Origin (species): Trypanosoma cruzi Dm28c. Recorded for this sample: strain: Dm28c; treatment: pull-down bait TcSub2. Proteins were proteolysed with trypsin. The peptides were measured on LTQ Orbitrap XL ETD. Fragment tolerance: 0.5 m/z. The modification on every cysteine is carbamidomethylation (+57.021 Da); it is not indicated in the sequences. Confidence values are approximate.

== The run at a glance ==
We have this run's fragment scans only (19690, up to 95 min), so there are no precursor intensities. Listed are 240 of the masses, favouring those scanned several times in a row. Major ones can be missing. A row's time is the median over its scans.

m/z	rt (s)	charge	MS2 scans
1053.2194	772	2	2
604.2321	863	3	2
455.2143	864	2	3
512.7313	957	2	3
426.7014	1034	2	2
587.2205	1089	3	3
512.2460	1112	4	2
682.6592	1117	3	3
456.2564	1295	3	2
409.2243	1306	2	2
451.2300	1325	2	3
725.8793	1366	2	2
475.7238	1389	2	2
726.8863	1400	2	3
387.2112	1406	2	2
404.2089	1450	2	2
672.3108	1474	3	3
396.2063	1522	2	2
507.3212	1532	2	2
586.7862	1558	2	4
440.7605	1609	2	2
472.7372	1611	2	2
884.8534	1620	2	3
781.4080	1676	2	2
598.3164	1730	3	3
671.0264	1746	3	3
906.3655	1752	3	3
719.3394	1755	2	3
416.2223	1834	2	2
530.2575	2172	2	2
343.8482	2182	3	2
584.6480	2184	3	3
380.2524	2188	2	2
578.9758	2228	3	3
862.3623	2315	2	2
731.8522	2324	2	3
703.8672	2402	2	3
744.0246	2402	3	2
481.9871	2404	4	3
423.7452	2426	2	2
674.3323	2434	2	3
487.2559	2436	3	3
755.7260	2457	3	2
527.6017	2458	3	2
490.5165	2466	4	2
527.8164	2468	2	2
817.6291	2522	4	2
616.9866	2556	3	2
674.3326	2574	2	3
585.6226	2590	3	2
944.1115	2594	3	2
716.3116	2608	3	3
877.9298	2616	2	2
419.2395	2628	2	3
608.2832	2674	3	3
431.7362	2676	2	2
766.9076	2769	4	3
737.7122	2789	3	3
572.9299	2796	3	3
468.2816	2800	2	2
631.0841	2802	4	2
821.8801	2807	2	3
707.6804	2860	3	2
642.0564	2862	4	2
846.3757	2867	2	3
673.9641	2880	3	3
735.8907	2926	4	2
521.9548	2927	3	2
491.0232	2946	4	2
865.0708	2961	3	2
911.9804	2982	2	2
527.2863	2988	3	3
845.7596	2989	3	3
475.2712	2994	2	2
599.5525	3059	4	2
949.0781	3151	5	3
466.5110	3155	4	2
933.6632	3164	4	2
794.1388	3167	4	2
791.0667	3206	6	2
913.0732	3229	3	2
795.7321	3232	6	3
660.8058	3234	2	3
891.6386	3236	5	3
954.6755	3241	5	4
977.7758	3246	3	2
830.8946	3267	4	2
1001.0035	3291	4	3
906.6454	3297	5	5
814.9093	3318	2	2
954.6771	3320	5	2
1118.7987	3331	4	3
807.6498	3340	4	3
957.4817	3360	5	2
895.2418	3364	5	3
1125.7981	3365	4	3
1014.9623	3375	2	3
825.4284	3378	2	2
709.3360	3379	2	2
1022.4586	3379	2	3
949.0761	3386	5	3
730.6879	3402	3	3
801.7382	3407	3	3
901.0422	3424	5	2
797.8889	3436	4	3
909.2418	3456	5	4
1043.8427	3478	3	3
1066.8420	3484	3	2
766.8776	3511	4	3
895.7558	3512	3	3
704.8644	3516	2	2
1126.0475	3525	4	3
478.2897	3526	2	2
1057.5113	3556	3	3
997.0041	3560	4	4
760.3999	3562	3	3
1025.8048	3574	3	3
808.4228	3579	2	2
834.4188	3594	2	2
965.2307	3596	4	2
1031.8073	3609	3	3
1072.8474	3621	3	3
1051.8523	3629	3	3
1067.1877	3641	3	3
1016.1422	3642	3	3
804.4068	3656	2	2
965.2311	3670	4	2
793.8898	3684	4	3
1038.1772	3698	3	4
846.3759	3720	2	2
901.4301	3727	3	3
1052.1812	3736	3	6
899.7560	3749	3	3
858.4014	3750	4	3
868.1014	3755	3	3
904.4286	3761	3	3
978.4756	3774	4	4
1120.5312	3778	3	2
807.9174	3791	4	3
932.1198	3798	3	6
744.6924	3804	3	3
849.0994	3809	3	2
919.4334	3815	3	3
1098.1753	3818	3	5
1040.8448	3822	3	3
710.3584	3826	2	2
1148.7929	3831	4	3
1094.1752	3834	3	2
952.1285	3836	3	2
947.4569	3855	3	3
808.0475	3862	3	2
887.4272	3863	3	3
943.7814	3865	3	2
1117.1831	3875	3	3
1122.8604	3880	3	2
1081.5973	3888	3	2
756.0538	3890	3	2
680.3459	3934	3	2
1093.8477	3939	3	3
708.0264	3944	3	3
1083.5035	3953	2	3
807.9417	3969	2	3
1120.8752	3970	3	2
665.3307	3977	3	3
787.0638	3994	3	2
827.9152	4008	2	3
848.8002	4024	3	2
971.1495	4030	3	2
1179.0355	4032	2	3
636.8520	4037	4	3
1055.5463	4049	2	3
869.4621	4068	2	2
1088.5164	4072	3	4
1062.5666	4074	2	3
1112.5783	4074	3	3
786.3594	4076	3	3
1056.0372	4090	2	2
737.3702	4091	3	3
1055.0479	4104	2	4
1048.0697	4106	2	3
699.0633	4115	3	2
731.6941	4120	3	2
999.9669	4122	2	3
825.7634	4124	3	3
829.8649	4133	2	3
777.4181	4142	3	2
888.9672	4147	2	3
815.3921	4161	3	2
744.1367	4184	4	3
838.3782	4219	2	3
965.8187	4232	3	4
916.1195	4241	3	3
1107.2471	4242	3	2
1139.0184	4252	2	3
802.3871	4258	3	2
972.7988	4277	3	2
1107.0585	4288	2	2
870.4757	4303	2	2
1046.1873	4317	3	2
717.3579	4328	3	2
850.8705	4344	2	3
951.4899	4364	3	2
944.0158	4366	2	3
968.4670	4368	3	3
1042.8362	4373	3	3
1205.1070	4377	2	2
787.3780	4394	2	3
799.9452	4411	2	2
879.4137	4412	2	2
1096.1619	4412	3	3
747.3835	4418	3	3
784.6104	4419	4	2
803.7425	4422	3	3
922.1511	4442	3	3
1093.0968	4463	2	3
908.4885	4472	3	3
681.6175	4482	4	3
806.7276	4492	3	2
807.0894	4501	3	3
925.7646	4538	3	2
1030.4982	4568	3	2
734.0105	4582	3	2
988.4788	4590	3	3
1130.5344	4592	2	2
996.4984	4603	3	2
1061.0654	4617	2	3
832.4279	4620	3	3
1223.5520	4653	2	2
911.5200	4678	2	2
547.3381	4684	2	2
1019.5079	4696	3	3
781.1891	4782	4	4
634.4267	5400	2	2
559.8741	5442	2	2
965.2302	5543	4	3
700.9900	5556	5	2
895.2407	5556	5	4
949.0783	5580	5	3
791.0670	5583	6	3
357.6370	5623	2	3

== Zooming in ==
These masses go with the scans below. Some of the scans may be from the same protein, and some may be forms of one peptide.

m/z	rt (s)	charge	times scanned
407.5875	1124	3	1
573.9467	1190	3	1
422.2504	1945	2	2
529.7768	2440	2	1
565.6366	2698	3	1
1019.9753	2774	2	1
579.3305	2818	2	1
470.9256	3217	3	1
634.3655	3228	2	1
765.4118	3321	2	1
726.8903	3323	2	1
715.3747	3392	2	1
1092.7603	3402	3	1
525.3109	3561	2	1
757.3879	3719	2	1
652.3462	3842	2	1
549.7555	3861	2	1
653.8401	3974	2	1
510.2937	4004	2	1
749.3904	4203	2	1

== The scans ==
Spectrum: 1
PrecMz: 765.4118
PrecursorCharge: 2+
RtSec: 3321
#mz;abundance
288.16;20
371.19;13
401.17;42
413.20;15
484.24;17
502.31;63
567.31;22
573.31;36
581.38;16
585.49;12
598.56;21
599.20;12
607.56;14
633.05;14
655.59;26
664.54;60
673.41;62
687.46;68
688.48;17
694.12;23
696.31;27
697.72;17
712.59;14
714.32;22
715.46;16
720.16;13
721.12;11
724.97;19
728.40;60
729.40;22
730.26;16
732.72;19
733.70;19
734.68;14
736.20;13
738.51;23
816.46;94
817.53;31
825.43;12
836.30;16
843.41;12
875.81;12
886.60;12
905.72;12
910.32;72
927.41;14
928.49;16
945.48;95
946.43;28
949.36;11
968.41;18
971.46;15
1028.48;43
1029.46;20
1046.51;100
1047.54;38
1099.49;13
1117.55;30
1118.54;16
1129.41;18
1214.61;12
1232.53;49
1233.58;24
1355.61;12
Hits: {"ALLDATEENATLLR": 0.99}
Source protein: Kinesin (TCDM_09020, V5BAX9)
What each peak is:
m/z 288.16: y2
m/z 401.17: y3
m/z 502.31: y4
m/z 573.31: y5
m/z 687.46: y6
m/z 816.46: y7
m/z 945.48: y8
m/z 1046.51: y9
m/z 1117.55: y10
m/z 1232.53: y11
m/z 673.41: y12++
m/z 413.20: b4
m/z 484.24: b5
m/z 714.32: b7
m/z 843.41: b8
m/z 1028.48: b10
m/z 1129.41: b11
m/z 1355.61: b13
m/z 927.41: y8-H2O
m/z 567.31: b6-H2O
m/z 696.31: b7-H2O
m/z 825.43: b8-H2O
m/z 1214.61: y11-H2O or a12
m/z 688.48: y6 isotope
m/z 817.53: y7 isotope
m/z 946.43: y8 isotope
m/z 1047.54: y9 isotope
m/z 1118.54: y10 isotope
m/z 1233.58: y11 isotope

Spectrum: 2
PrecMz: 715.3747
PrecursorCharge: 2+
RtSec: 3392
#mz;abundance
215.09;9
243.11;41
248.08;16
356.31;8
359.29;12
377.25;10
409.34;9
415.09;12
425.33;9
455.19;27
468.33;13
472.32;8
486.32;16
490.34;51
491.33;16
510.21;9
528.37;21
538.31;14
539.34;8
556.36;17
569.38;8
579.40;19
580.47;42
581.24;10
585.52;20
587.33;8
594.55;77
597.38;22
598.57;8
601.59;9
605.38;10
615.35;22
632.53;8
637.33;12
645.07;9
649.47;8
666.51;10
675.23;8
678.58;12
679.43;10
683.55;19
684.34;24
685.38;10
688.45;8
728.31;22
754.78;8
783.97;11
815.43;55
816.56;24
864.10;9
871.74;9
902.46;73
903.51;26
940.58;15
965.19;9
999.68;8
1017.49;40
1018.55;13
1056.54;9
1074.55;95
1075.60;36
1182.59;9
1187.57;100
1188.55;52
Hits: {"IELGDSLPDLETK": 0.99}
Source protein: Methyltransferase (C4B63_101g10, A0A2V2USR8)
What each peak is:
m/z 248.08: y2
m/z 377.25: y3
m/z 490.34: y4
m/z 605.38: y5
m/z 815.43: y7
m/z 902.46: y8
m/z 1017.49: y9
m/z 1074.55: y10
m/z 1187.57: y11
m/z 594.55: y11++
m/z 243.11: b2
m/z 356.31: b3
m/z 528.37: b5
m/z 615.35: b6
m/z 728.31: b7
m/z 940.58: b9
m/z 1182.59: b11
m/z 684.34: y6-H2O
m/z 1056.54: y10-H2O
m/z 510.21: b5-H2O
m/z 215.09: a2
m/z 587.33: y5-H2O or a6
m/z 491.33: y4 isotope
m/z 685.38: y6-H2O isotope
m/z 816.56: y7 isotope
m/z 903.51: y8 isotope
m/z 1018.55: y9 isotope
m/z 1075.60: y10 isotope
m/z 1188.55: y11 isotope

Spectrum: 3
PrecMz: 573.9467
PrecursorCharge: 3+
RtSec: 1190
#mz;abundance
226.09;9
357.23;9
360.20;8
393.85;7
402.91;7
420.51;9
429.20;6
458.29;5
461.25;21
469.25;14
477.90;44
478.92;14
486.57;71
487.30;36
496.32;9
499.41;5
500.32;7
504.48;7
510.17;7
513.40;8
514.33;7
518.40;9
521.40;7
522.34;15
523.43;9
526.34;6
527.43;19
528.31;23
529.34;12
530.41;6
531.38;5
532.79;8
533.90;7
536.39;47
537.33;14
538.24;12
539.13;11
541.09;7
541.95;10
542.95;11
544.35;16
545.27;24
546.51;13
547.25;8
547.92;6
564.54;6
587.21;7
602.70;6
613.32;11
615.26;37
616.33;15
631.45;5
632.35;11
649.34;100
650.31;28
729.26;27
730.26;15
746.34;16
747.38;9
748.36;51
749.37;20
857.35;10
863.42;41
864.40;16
Hits: {"RAEEENKDVSTTANR": 0.99}
Source protein: Methyltransferase (C4B63_101g10, A0A2V2USR8)
What each peak is:
m/z 360.20: y3
m/z 461.25: y4
m/z 649.34: y6
m/z 748.36: y7
m/z 863.42: y8
m/z 496.32: y9++
m/z 357.23: b3
m/z 615.26: b5
m/z 729.26: b6
m/z 857.35: b7
m/z 429.20: b7++
m/z 486.57: b8++
m/z 536.39: b9++
m/z 545.27: y5-NH3
m/z 527.43: b9-H2O++
m/z 477.90: b13+++ or b8-H2O++
m/z 544.35: y10-H2O++ or y5-H2O
m/z 616.33: b5 isotope
m/z 650.31: y6 isotope
m/z 730.26: b6 isotope
m/z 749.37: y7 isotope
m/z 864.40: y8 isotope

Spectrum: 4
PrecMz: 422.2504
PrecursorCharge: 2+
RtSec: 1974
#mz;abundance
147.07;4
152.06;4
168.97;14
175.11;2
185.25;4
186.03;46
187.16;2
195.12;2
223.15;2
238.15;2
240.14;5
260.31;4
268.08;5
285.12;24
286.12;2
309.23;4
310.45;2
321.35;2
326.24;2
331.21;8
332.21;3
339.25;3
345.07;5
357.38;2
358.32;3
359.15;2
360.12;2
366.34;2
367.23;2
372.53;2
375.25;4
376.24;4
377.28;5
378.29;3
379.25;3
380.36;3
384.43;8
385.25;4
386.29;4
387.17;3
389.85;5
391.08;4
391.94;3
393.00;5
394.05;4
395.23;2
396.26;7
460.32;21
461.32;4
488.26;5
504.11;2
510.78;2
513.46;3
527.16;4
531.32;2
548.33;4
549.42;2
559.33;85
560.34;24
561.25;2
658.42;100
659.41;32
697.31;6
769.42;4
Hits: {"GQVVEALK": 0.99}
Source protein: Methyltransferase (C4B63_101g10, A0A2V2USR8)
What each peak is:
m/z 147.07: y1
m/z 260.31: y2
m/z 331.21: y3
m/z 460.32: y4
m/z 559.33: y5
m/z 658.42: y6
m/z 186.03: b2
m/z 285.12: b3
m/z 697.31: b7
m/z 769.42: y7-NH3
m/z 168.97: b2-NH3
m/z 268.08: b3-NH3
m/z 461.32: y4 isotope
m/z 560.34: y5 isotope
m/z 659.41: y6 isotope

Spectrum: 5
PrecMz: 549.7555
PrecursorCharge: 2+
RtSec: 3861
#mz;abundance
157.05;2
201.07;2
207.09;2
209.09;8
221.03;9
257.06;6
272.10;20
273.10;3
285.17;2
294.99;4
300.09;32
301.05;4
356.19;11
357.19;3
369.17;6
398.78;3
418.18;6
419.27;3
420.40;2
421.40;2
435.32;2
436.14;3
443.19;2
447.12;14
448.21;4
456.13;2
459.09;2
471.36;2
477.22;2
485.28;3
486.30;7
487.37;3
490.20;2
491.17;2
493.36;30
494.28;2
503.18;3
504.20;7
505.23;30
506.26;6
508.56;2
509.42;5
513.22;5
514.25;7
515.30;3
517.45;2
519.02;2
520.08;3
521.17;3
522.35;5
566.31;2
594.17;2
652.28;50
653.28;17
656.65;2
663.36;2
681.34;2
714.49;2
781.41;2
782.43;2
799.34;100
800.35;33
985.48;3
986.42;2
Hits: unknown

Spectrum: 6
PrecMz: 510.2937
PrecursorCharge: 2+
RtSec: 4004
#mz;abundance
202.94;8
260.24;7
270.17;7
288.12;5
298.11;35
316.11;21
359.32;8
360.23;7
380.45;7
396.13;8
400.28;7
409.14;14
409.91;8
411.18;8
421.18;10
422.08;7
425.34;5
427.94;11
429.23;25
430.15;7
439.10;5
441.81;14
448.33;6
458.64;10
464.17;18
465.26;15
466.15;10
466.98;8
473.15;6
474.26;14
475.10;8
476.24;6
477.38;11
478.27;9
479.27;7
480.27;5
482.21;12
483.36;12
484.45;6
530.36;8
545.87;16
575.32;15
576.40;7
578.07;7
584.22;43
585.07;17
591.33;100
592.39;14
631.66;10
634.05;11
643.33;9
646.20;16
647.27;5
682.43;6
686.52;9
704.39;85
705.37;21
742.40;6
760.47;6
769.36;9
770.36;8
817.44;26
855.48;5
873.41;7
Hits: {"DSLLTMVLK": 0.99}
Source protein: Kinesin (TCDM_09020, V5BAX9)
What each peak is:
m/z 260.24: y2
m/z 359.32: y3
m/z 591.33: y5
m/z 704.39: y6
m/z 817.44: y7
m/z 409.14: y7++
m/z 202.94: b2
m/z 316.11: b3
m/z 429.23: b4
m/z 530.36: b5
m/z 760.47: b7
m/z 873.41: b8
m/z 473.15: y4-NH3
m/z 298.11: b3-H2O
m/z 411.18: b4-H2O
m/z 643.33: b6-H2O
m/z 742.40: b7-H2O
m/z 855.48: b8-H2O
m/z 288.12: a3
m/z 430.15: b4 isotope
m/z 592.39: y5 isotope
m/z 705.37: y6 isotope

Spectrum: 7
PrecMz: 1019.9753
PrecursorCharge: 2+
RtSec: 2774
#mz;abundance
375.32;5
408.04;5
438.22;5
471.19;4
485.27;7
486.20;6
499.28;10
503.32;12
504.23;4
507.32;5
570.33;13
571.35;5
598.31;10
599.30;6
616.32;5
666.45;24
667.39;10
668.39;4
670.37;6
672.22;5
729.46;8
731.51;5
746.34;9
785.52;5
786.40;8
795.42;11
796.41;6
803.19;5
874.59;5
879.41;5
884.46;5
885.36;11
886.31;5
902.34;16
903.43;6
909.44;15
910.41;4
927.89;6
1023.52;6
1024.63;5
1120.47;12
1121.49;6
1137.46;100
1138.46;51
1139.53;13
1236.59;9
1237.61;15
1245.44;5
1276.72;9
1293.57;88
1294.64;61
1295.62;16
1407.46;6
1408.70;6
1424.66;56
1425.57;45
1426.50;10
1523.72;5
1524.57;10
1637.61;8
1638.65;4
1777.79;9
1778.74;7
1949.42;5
Hits: {"LAGCNVMGVNNNEYQISR": 0.99}
Source protein: Methyltransferase (C4B63_101g10, A0A2V2USR8)
What each peak is:
m/z 375.32: y3
m/z 503.32: y4
m/z 666.45: y5
m/z 795.42: y6
m/z 909.44: y7
m/z 1023.52: y8
m/z 1137.46: y9
m/z 1236.59: y10
m/z 1293.57: y11
m/z 1424.66: y12
m/z 1523.72: y13
m/z 927.89: y16++
m/z 746.34: b7
m/z 902.34: b9
m/z 1777.79: b16
m/z 485.27: y4-H2O
m/z 1120.47: y9-NH3
m/z 499.28: b5-NH3
m/z 598.31: b6-NH3
m/z 786.40: b8-NH3
m/z 884.46: b9-H2O
m/z 885.36: b9-NH3
m/z 504.23: y4 isotope
m/z 667.39: y5 isotope
m/z 796.41: y6 isotope
m/z 886.31: b9-NH3 isotope
m/z 903.43: b9 isotope
m/z 910.41: y7 isotope
m/z 1121.49: y9-NH3 isotope
m/z 1138.46: y9 isotope
m/z 1294.64: y11 isotope
m/z 1425.57: y12 isotope
m/z 1778.74: b16 isotope

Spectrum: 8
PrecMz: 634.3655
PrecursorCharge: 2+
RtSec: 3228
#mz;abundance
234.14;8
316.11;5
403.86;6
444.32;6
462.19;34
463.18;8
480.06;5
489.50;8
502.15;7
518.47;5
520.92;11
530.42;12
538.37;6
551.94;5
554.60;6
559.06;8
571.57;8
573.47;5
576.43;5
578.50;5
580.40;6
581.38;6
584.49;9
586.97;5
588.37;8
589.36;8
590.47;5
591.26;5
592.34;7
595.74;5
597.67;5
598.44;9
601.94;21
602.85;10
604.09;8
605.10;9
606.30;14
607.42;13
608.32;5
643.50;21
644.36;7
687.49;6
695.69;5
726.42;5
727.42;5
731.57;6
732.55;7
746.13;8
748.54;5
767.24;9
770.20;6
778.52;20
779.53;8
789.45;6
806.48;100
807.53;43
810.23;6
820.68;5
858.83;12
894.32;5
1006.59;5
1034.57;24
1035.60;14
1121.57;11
Hits: {"RLIFLYPMSK": 0.98}
Source protein: Putative amidinotransferase (C4B63_7g313, A0A2V2VUT2)
What each peak is:
m/z 234.14: y2
m/z 462.19: y4
m/z 530.42: b4
m/z 643.50: b5
m/z 806.48: b6
m/z 1034.57: b8
m/z 1121.57: b9
m/z 789.45: b6-NH3
m/z 778.52: a6
m/z 1006.59: a8
m/z 463.18: y4 isotope
m/z 644.36: b5 isotope
m/z 807.53: b6 isotope
m/z 1035.60: b8 isotope

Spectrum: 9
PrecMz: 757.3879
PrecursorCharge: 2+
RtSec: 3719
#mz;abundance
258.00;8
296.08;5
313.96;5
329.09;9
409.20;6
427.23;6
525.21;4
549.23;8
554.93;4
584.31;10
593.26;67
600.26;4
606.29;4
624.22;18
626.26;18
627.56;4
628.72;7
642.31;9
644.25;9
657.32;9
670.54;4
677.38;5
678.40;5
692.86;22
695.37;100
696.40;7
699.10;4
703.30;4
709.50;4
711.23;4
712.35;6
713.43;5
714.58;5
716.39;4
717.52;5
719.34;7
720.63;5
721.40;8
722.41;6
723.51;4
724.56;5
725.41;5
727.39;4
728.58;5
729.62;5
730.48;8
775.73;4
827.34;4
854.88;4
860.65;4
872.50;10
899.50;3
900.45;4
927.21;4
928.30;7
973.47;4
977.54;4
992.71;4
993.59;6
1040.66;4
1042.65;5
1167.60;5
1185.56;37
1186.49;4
Hits: {"[Acetyl]-SAGAPDTLPLNLM[Oxidation]R": 0.99}
Source protein: Methyltransferase (C4B63_101g10, A0A2V2USR8)
What each peak is:
m/z 549.23: y4
m/z 872.50: y7
m/z 973.47: y8
m/z 1185.56: y10
m/z 593.26: y10++
m/z 657.32: y12++
m/z 692.86: y13++
m/z 258.00: b3
m/z 329.09: b4
m/z 642.31: b7
m/z 644.25: y5-H2O
m/z 1167.60: y10-H2O
m/z 584.31: y10-H2O++
m/z 624.22: b7-H2O
m/z 1186.49: y10 isotope

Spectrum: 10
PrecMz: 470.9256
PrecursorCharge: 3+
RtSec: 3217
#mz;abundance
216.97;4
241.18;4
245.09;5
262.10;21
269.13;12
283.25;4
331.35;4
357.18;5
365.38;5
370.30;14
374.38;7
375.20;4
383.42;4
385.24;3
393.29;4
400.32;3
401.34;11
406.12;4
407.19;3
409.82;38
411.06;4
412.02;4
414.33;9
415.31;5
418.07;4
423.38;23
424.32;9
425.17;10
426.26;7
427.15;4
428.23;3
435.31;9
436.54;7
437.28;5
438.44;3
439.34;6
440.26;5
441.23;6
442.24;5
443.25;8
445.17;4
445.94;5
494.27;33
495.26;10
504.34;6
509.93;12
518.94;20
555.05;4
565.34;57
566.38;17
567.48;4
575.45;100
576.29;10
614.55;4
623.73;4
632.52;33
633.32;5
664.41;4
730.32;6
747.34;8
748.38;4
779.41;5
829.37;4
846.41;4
Hits: {"FNIEKDVAAYIK": 0.99}
Source protein: Dynein light chain (TCDM_13942, V5BSX5)
What each peak is:
m/z 423.38: y3
m/z 494.27: y4
m/z 565.34: y5
m/z 664.41: y6
m/z 779.41: y7
m/z 518.94: y9++
m/z 575.45: y10++
m/z 632.52: y11++
m/z 262.10: b2
m/z 504.34: b4
m/z 747.34: b6
m/z 846.41: b7
m/z 509.93: y9-H2O++
m/z 245.09: b2-NH3
m/z 357.18: b3-H2O
m/z 424.32: y3 isotope
m/z 495.26: y4 isotope
m/z 566.38: y5 isotope
m/z 748.38: b6 isotope

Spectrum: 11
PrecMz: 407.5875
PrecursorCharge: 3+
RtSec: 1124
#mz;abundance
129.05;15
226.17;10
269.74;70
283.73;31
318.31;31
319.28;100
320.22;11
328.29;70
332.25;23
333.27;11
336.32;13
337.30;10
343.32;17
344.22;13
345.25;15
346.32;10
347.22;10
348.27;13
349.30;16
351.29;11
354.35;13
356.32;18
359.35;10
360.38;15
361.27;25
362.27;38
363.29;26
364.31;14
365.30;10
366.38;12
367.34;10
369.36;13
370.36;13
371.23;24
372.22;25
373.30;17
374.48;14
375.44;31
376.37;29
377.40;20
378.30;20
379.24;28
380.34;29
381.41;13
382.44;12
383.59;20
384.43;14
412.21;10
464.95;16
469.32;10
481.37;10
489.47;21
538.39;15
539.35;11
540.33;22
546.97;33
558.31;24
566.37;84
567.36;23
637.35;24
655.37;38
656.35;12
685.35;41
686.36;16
Hits: {"ARKPLPGEKPK": 0.99}
Source protein: Methyltransferase (C4B63_101g10, A0A2V2USR8)
What each peak is:
m/z 372.22: y3
m/z 558.31: y5
m/z 655.37: y6
m/z 356.32: b3
m/z 566.37: b5
m/z 283.73: b5++
m/z 489.47: b9++
m/z 328.29: y6++ or a3
m/z 332.25: b6++ or y9+++
m/z 567.36: b5 isotope
m/z 656.35: y6 isotope

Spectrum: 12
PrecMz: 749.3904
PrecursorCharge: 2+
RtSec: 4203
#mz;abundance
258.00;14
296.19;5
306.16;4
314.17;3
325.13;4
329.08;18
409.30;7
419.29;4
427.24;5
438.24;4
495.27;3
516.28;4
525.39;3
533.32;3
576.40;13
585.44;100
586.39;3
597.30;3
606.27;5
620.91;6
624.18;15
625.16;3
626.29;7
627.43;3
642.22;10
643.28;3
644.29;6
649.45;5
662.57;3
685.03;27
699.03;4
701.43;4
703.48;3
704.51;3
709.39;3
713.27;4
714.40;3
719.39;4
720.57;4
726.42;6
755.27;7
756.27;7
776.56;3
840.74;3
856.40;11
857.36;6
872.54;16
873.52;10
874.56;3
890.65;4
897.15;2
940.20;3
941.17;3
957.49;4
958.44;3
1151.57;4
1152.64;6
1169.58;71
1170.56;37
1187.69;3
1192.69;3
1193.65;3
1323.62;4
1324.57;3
Against scan 9, the neutral mass is about 15.99 Da lighter. Shared peaks include that scan's b3, b4 and b7. Moved by the same mass, divided by the ion's charge: that scan's y4 to 533.32, y7 to 856.40, y8 to 957.49, y10 to 1169.58, y10++ to 585.44.
Hits: {"[Acetyl]-SAGAPDTLPLNLMR": 0.99}
Source protein: Methyltransferase (C4B63_101g10, A0A2V2USR8)
What each peak is:
m/z 306.16: y2
m/z 419.29: y3
m/z 533.32: y4
m/z 856.40: y7
m/z 957.49: y8
m/z 1169.58: y10
m/z 585.44: y10++
m/z 620.91: y11++
m/z 685.03: y13++
m/z 258.00: b3
m/z 329.08: b4
m/z 642.22: b7
m/z 755.27: b8
m/z 1192.69: b12
m/z 1323.62: b13
m/z 516.28: y4-NH3
m/z 726.42: y6-NH3
m/z 1151.57: y10-H2O
m/z 1152.64: y10-NH3
m/z 576.40: y10-H2O++
m/z 624.18: b7-H2O
m/z 625.16: b7-H2O isotope
m/z 643.28: b7 isotope
m/z 857.36: y7 isotope
m/z 958.44: y8 isotope
m/z 1170.56: y10 isotope
m/z 1324.57: b13 isotope

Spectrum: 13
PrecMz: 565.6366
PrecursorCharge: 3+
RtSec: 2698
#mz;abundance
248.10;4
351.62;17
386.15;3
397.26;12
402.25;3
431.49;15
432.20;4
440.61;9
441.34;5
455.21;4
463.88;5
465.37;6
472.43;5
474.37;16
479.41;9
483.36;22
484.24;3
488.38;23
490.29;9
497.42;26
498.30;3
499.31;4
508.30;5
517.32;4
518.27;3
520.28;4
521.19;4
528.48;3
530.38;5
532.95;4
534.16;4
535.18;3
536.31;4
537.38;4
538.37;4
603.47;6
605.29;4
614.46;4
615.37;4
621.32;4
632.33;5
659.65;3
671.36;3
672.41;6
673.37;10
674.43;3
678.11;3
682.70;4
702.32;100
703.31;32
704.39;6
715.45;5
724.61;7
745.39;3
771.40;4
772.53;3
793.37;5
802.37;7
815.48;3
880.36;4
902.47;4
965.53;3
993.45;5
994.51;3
Against scan 2, this peptide measures about 265.15 Da heavier. Recurring here: scan 2's y4, y5, y7 and y8. Moved by the same mass: that scan's b2 to 508.30 (b4 here), b3 to 621.32 (b5 here), b5 to 793.37 (b7 here), b6 to 880.36 (b8 here), b7 to 993.45 (b9 here).
Hits: {"HKIELGDSLPDLETK": 0.99}
Source protein: Methyltransferase (C4B63_101g10, A0A2V2USR8)
What each peak is:
m/z 490.29: y4
m/z 605.29: y5
m/z 702.32: y6
m/z 351.62: y6++
m/z 815.48: y7
m/z 902.47: y8
m/z 508.30: b4
m/z 621.32: b5
m/z 793.37: b7
m/z 397.26: b7++
m/z 880.36: b8
m/z 440.61: b8++
m/z 993.45: b9
m/z 497.42: b9++
m/z 483.36: b13+++
m/z 488.38: b9-H2O++
m/z 703.31: y6 isotope
m/z 994.51: b9 isotope

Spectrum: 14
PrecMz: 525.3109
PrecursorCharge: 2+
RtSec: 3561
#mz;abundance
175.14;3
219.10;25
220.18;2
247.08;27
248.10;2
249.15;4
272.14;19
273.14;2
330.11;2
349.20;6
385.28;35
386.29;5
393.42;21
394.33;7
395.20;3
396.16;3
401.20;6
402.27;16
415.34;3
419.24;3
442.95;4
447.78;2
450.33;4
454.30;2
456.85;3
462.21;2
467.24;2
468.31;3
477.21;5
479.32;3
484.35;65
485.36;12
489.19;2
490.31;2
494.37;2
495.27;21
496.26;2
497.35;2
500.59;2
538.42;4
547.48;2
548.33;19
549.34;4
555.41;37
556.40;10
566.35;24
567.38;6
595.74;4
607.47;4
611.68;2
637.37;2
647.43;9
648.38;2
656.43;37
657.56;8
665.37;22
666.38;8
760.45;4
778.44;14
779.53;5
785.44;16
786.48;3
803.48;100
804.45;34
Hits: {"FVFTAVLPR": 0.99}
Source protein: Putative amidinotransferase (C4B63_7g313, A0A2V2VUT2)
What each peak is:
m/z 175.14: y1
m/z 272.14: y2
m/z 385.28: y3
m/z 484.35: y4
m/z 555.41: y5
m/z 656.43: y6
m/z 803.48: y7
m/z 402.27: y7++
m/z 247.08: b2
m/z 495.27: b4
m/z 566.35: b5
m/z 665.37: b6
m/z 778.44: b7
m/z 785.44: y7-H2O
m/z 393.42: y7-H2O++
m/z 477.21: b4-H2O
m/z 548.33: b5-H2O
m/z 647.43: b6-H2O
m/z 760.45: b7-H2O
m/z 219.10: a2
m/z 637.37: a6
m/z 386.29: y3 isotope
m/z 485.36: y4 isotope
m/z 496.26: b4 isotope
m/z 549.34: b5-H2O isotope
m/z 556.40: y5 isotope
m/z 567.38: b5 isotope
m/z 648.38: b6-H2O isotope
m/z 657.56: y6 isotope
m/z 666.38: b6 isotope
m/z 779.53: b7 isotope
m/z 804.45: y7 isotope

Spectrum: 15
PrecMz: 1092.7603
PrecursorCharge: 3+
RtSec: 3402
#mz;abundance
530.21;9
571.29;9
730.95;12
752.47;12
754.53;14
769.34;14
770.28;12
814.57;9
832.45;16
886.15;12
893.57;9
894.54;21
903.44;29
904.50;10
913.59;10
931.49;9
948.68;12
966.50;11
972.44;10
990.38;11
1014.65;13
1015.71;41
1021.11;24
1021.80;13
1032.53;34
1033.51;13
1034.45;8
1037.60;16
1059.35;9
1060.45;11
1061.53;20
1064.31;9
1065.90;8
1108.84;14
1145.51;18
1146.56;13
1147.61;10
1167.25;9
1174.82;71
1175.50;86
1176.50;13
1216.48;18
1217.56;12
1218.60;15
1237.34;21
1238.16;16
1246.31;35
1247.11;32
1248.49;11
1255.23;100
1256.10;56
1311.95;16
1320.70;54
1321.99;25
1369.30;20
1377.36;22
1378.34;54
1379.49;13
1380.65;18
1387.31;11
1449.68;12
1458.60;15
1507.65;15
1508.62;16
Hits: {"TDFCNMCFGDNEYDGAYAIEATCHATDK": 0.99}
Source protein: Methyltransferase (C4B63_101g10, A0A2V2USR8)
What each peak is:
m/z 571.29: y5
m/z 832.45: y7
m/z 903.44: y8
m/z 1032.53: y9
m/z 1145.51: y10
m/z 1216.48: y11
m/z 1507.65: y14
m/z 754.53: y14++
m/z 893.57: y16++
m/z 1174.82: y21++
m/z 1377.36: y24++
m/z 769.34: b6
m/z 1248.49: b10
m/z 1059.35: b8-NH3 or y27+++
m/z 904.50: y8 isotope
m/z 1033.51: y9 isotope
m/z 1146.56: y10 isotope
m/z 1217.56: y11 isotope

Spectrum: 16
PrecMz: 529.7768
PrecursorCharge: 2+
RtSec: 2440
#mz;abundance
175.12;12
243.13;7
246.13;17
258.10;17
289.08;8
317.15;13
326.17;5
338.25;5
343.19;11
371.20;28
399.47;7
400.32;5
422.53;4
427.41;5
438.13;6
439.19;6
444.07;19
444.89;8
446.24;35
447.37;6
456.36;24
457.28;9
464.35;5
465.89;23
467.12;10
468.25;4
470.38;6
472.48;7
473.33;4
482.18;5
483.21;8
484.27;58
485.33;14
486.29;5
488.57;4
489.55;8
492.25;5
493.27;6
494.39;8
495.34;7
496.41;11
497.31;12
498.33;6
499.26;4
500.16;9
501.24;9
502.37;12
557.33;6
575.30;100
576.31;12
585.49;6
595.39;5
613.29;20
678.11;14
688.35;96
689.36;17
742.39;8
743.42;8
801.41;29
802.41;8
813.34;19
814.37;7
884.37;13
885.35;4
Hits: {"GAEILEEAAR": 0.99}
Source protein: Methyltransferase (C4B63_101g10, A0A2V2USR8)
What each peak is:
m/z 175.12: y1
m/z 246.13: y2
m/z 317.15: y3
m/z 446.24: y4
m/z 575.30: y5
m/z 688.35: y6
m/z 801.41: y7
m/z 465.89: y8++
m/z 501.24: y9++
m/z 258.10: b3
m/z 371.20: b4
m/z 484.27: b5
m/z 613.29: b6
m/z 742.39: b7
m/z 813.34: b8
m/z 884.37: b9
m/z 557.33: y5-H2O
m/z 595.39: b6-H2O
m/z 343.19: a4
m/z 447.37: y4 isotope
m/z 485.33: b5 isotope
m/z 576.31: y5 isotope
m/z 689.36: y6 isotope
m/z 802.41: y7 isotope
m/z 814.37: b8 isotope
m/z 885.35: b9 isotope

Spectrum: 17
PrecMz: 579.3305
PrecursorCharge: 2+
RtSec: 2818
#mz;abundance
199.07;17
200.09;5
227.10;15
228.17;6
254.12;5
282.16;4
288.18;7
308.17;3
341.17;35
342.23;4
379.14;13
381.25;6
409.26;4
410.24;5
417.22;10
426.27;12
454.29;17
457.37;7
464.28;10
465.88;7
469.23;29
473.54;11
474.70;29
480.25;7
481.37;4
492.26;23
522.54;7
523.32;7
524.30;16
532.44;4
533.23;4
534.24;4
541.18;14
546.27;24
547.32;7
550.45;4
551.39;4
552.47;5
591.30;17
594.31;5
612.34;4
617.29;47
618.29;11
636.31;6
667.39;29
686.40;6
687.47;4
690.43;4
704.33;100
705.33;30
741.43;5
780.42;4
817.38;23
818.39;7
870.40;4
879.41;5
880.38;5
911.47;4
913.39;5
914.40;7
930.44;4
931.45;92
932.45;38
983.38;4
Hits: {"IINLSAEEIR": 0.99}
Source protein: Putative amidinotransferase (C4B63_7g313, A0A2V2VUT2)
What each peak is:
m/z 288.18: y2
m/z 417.22: y3
m/z 546.27: y4
m/z 617.29: y5
m/z 704.33: y6
m/z 817.38: y7
m/z 409.26: y7++
m/z 931.45: y8
m/z 227.10: b2
m/z 341.17: b3
m/z 454.29: b4
m/z 541.18: b5
m/z 612.34: b6
m/z 741.43: b7
m/z 870.40: b8
m/z 686.40: y6-H2O
m/z 913.39: y8-H2O
m/z 914.40: y8-NH3
m/z 524.30: b5-NH3
m/z 594.31: b6-H2O
m/z 199.07: a2
m/z 426.27: a4
m/z 547.32: y4 isotope
m/z 618.29: y5 isotope
m/z 705.33: y6 isotope
m/z 818.39: y7 isotope
m/z 932.45: y8 isotope

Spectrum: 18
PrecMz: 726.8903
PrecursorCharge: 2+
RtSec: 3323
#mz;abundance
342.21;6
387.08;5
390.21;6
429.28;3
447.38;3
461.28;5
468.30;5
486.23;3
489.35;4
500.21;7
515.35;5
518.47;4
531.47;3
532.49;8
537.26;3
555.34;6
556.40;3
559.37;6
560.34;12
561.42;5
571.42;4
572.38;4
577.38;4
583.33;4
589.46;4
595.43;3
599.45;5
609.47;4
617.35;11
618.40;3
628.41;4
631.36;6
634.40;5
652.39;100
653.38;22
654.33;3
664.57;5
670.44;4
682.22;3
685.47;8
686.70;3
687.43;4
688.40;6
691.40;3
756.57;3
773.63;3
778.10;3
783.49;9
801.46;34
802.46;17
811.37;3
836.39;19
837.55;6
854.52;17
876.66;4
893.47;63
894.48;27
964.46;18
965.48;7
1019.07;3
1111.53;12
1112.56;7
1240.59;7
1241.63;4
Hits: {"VLEFAGLAPSGTYK": 0.95}
Source protein: Methyltransferase (C4B63_101g10, A0A2V2USR8)
What each peak is:
m/z 468.30: y4
m/z 555.34: y5
m/z 652.39: y6
m/z 836.39: y8
m/z 893.47: y9
m/z 964.46: y10
m/z 1111.53: y11
m/z 1240.59: y12
m/z 342.21: b3
m/z 489.35: b4
m/z 560.34: b5
m/z 617.35: b6
m/z 801.46: b8
m/z 537.26: y5-H2O
m/z 634.40: y6-H2O
m/z 783.49: b8-H2O
m/z 461.28: a4
m/z 561.42: b5 isotope
m/z 618.40: b6 isotope
m/z 653.38: y6 isotope
m/z 802.46: b8 isotope
m/z 837.55: y8 isotope
m/z 894.48: y9 isotope
m/z 965.48: y10 isotope
m/z 1112.56: y11 isotope
m/z 1241.63: y12 isotope

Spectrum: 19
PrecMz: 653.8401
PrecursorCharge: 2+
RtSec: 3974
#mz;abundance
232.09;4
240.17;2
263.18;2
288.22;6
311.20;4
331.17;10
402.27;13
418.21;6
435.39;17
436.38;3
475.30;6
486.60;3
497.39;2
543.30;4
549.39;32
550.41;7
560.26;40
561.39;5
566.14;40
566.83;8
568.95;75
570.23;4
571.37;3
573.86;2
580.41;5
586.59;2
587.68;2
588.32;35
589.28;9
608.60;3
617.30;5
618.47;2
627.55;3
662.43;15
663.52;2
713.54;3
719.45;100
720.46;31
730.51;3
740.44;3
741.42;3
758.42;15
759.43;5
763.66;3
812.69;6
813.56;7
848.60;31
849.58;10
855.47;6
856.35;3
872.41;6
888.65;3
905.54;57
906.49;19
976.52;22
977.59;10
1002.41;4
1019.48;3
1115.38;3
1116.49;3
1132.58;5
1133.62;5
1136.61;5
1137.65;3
Hits: {"GICAWGLNFLR": 0.99}
Source protein: Putative amidinotransferase (C4B63_7g313, A0A2V2VUT2)
What each peak is:
m/z 288.22: y2
m/z 435.39: y3
m/z 549.39: y4
m/z 662.43: y5
m/z 719.45: y6
m/z 905.54: y7
m/z 976.52: y8
m/z 1136.61: y9
m/z 568.95: y9++
m/z 331.17: b3
m/z 402.27: b4
m/z 588.32: b5
m/z 758.42: b7
m/z 872.41: b8
m/z 1019.48: b9
m/z 1132.58: b10
m/z 418.21: y3-NH3
m/z 570.23: b5-H2O
m/z 740.44: b7-H2O
m/z 855.47: b8-NH3
m/z 1002.41: b9-NH3
m/z 617.30: a6
m/z 436.38: y3 isotope
m/z 550.41: y4 isotope
m/z 589.28: b5 isotope
m/z 663.52: y5 isotope
m/z 720.46: y6 isotope
m/z 759.43: b7 isotope
m/z 856.35: b8-NH3 isotope
m/z 906.49: y7 isotope
m/z 977.59: y8 isotope
m/z 1137.65: y9 isotope

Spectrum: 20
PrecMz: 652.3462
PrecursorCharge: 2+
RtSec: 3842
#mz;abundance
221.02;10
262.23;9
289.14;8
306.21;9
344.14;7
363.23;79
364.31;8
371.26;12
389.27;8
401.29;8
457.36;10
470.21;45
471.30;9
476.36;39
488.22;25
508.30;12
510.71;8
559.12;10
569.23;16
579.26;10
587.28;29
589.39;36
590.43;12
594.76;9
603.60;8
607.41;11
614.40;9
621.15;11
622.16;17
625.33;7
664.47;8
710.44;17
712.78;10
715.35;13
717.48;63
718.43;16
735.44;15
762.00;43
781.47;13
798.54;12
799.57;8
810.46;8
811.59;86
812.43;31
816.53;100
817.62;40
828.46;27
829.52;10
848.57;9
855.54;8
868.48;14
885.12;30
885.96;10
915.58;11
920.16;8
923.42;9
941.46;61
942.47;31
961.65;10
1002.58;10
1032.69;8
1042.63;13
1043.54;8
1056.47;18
Hits: {"DADSVVQLLTSR": 0.99}
Source protein: Kinesin (TCDM_09020, V5BAX9)
What each peak is:
m/z 262.23: y2
m/z 363.23: y3
m/z 476.36: y4
m/z 589.39: y5
m/z 717.48: y6
m/z 816.53: y7
m/z 915.58: y8
m/z 1002.58: y9
m/z 389.27: b4
m/z 488.22: b5
m/z 587.28: b6
m/z 715.35: b7
m/z 828.46: b8
m/z 941.46: b9
m/z 1042.63: b10
m/z 798.54: y7-H2O
m/z 470.21: b5-H2O
m/z 569.23: b6-H2O
m/z 810.46: b8-H2O
m/z 923.42: b9-H2O
m/z 364.31: y3 isotope
m/z 471.30: b5-H2O isotope
m/z 590.43: y5 isotope
m/z 718.43: y6 isotope
m/z 817.62: y7 isotope
m/z 829.52: b8 isotope
m/z 942.47: b9 isotope
m/z 1043.54: b10 isotope

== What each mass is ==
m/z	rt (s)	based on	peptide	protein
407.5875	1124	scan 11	ARKPLPGEKPK	Methyltransferase (A0A2V2USR8)
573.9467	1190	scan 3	RAEEENKDVSTTANR	Methyltransferase (A0A2V2USR8)
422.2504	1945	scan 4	GQVVEALK	Methyltransferase (A0A2V2USR8)
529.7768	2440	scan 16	GAEILEEAAR	Methyltransferase (A0A2V2USR8)
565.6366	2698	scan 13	HKIELGDSLPDLETK	Methyltransferase (A0A2V2USR8)
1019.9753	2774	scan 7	LAGCNVMGVNNNEYQISR	Methyltransferase (A0A2V2USR8)
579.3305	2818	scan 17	IINLSAEEIR	Putative amidinotransferase (A0A2V2VUT2)
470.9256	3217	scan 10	FNIEKDVAAYIK	Dynein light chain (V5BSX5)
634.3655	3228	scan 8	RLIFLYPMSK	Putative amidinotransferase (A0A2V2VUT2)
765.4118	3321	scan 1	ALLDATEENATLLR	Kinesin (V5BAX9)
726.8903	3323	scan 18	VLEFAGLAPSGTYK	Methyltransferase (A0A2V2USR8)
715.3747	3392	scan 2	IELGDSLPDLETK	Methyltransferase (A0A2V2USR8)
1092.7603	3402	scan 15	TDFCNMCFGDNEYDGAYAIEATCHATDK	Methyltransferase (A0A2V2USR8)
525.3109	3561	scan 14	FVFTAVLPR	Putative amidinotransferase (A0A2V2VUT2)
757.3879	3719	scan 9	[Acetyl]-SAGAPDTLPLNLM[Oxidation]R	Methyltransferase (A0A2V2USR8)
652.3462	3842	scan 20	DADSVVQLLTSR	Kinesin (V5BAX9)
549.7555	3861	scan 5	unassigned	-
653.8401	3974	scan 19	GICAWGLNFLR	Putative amidinotransferase (A0A2V2VUT2)
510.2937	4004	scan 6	DSLLTMVLK	Kinesin (V5BAX9)
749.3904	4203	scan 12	[Acetyl]-SAGAPDTLPLNLMR	Methyltransferase (A0A2V2USR8)

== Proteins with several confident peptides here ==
- Scans 1, 6 and 20: 3 peptides of Kinesin (TCDM_09020, V5BAX9). These scans cover residues 73-84, 379-387 and 919-932 of its 1806 residues.
- Scans 2, 3, 4, 7, 9, 11, 12, 13, 15, 16 and 18: 10 peptides of Methyltransferase (C4B63_101g10, A0A2V2USR8). These scans cover residues 2-15, 18-32, 125-142, 161-188, 228-250, 306-329 and 348-358 of its 358 residues.
- Scans 8, 14, 17 and 19: 4 peptides of Putative amidinotransferase (C4B63_7g313, A0A2V2VUT2). These scans cover residues 104-113, 200-208, 234-244 and 265-274 of its 377 residues.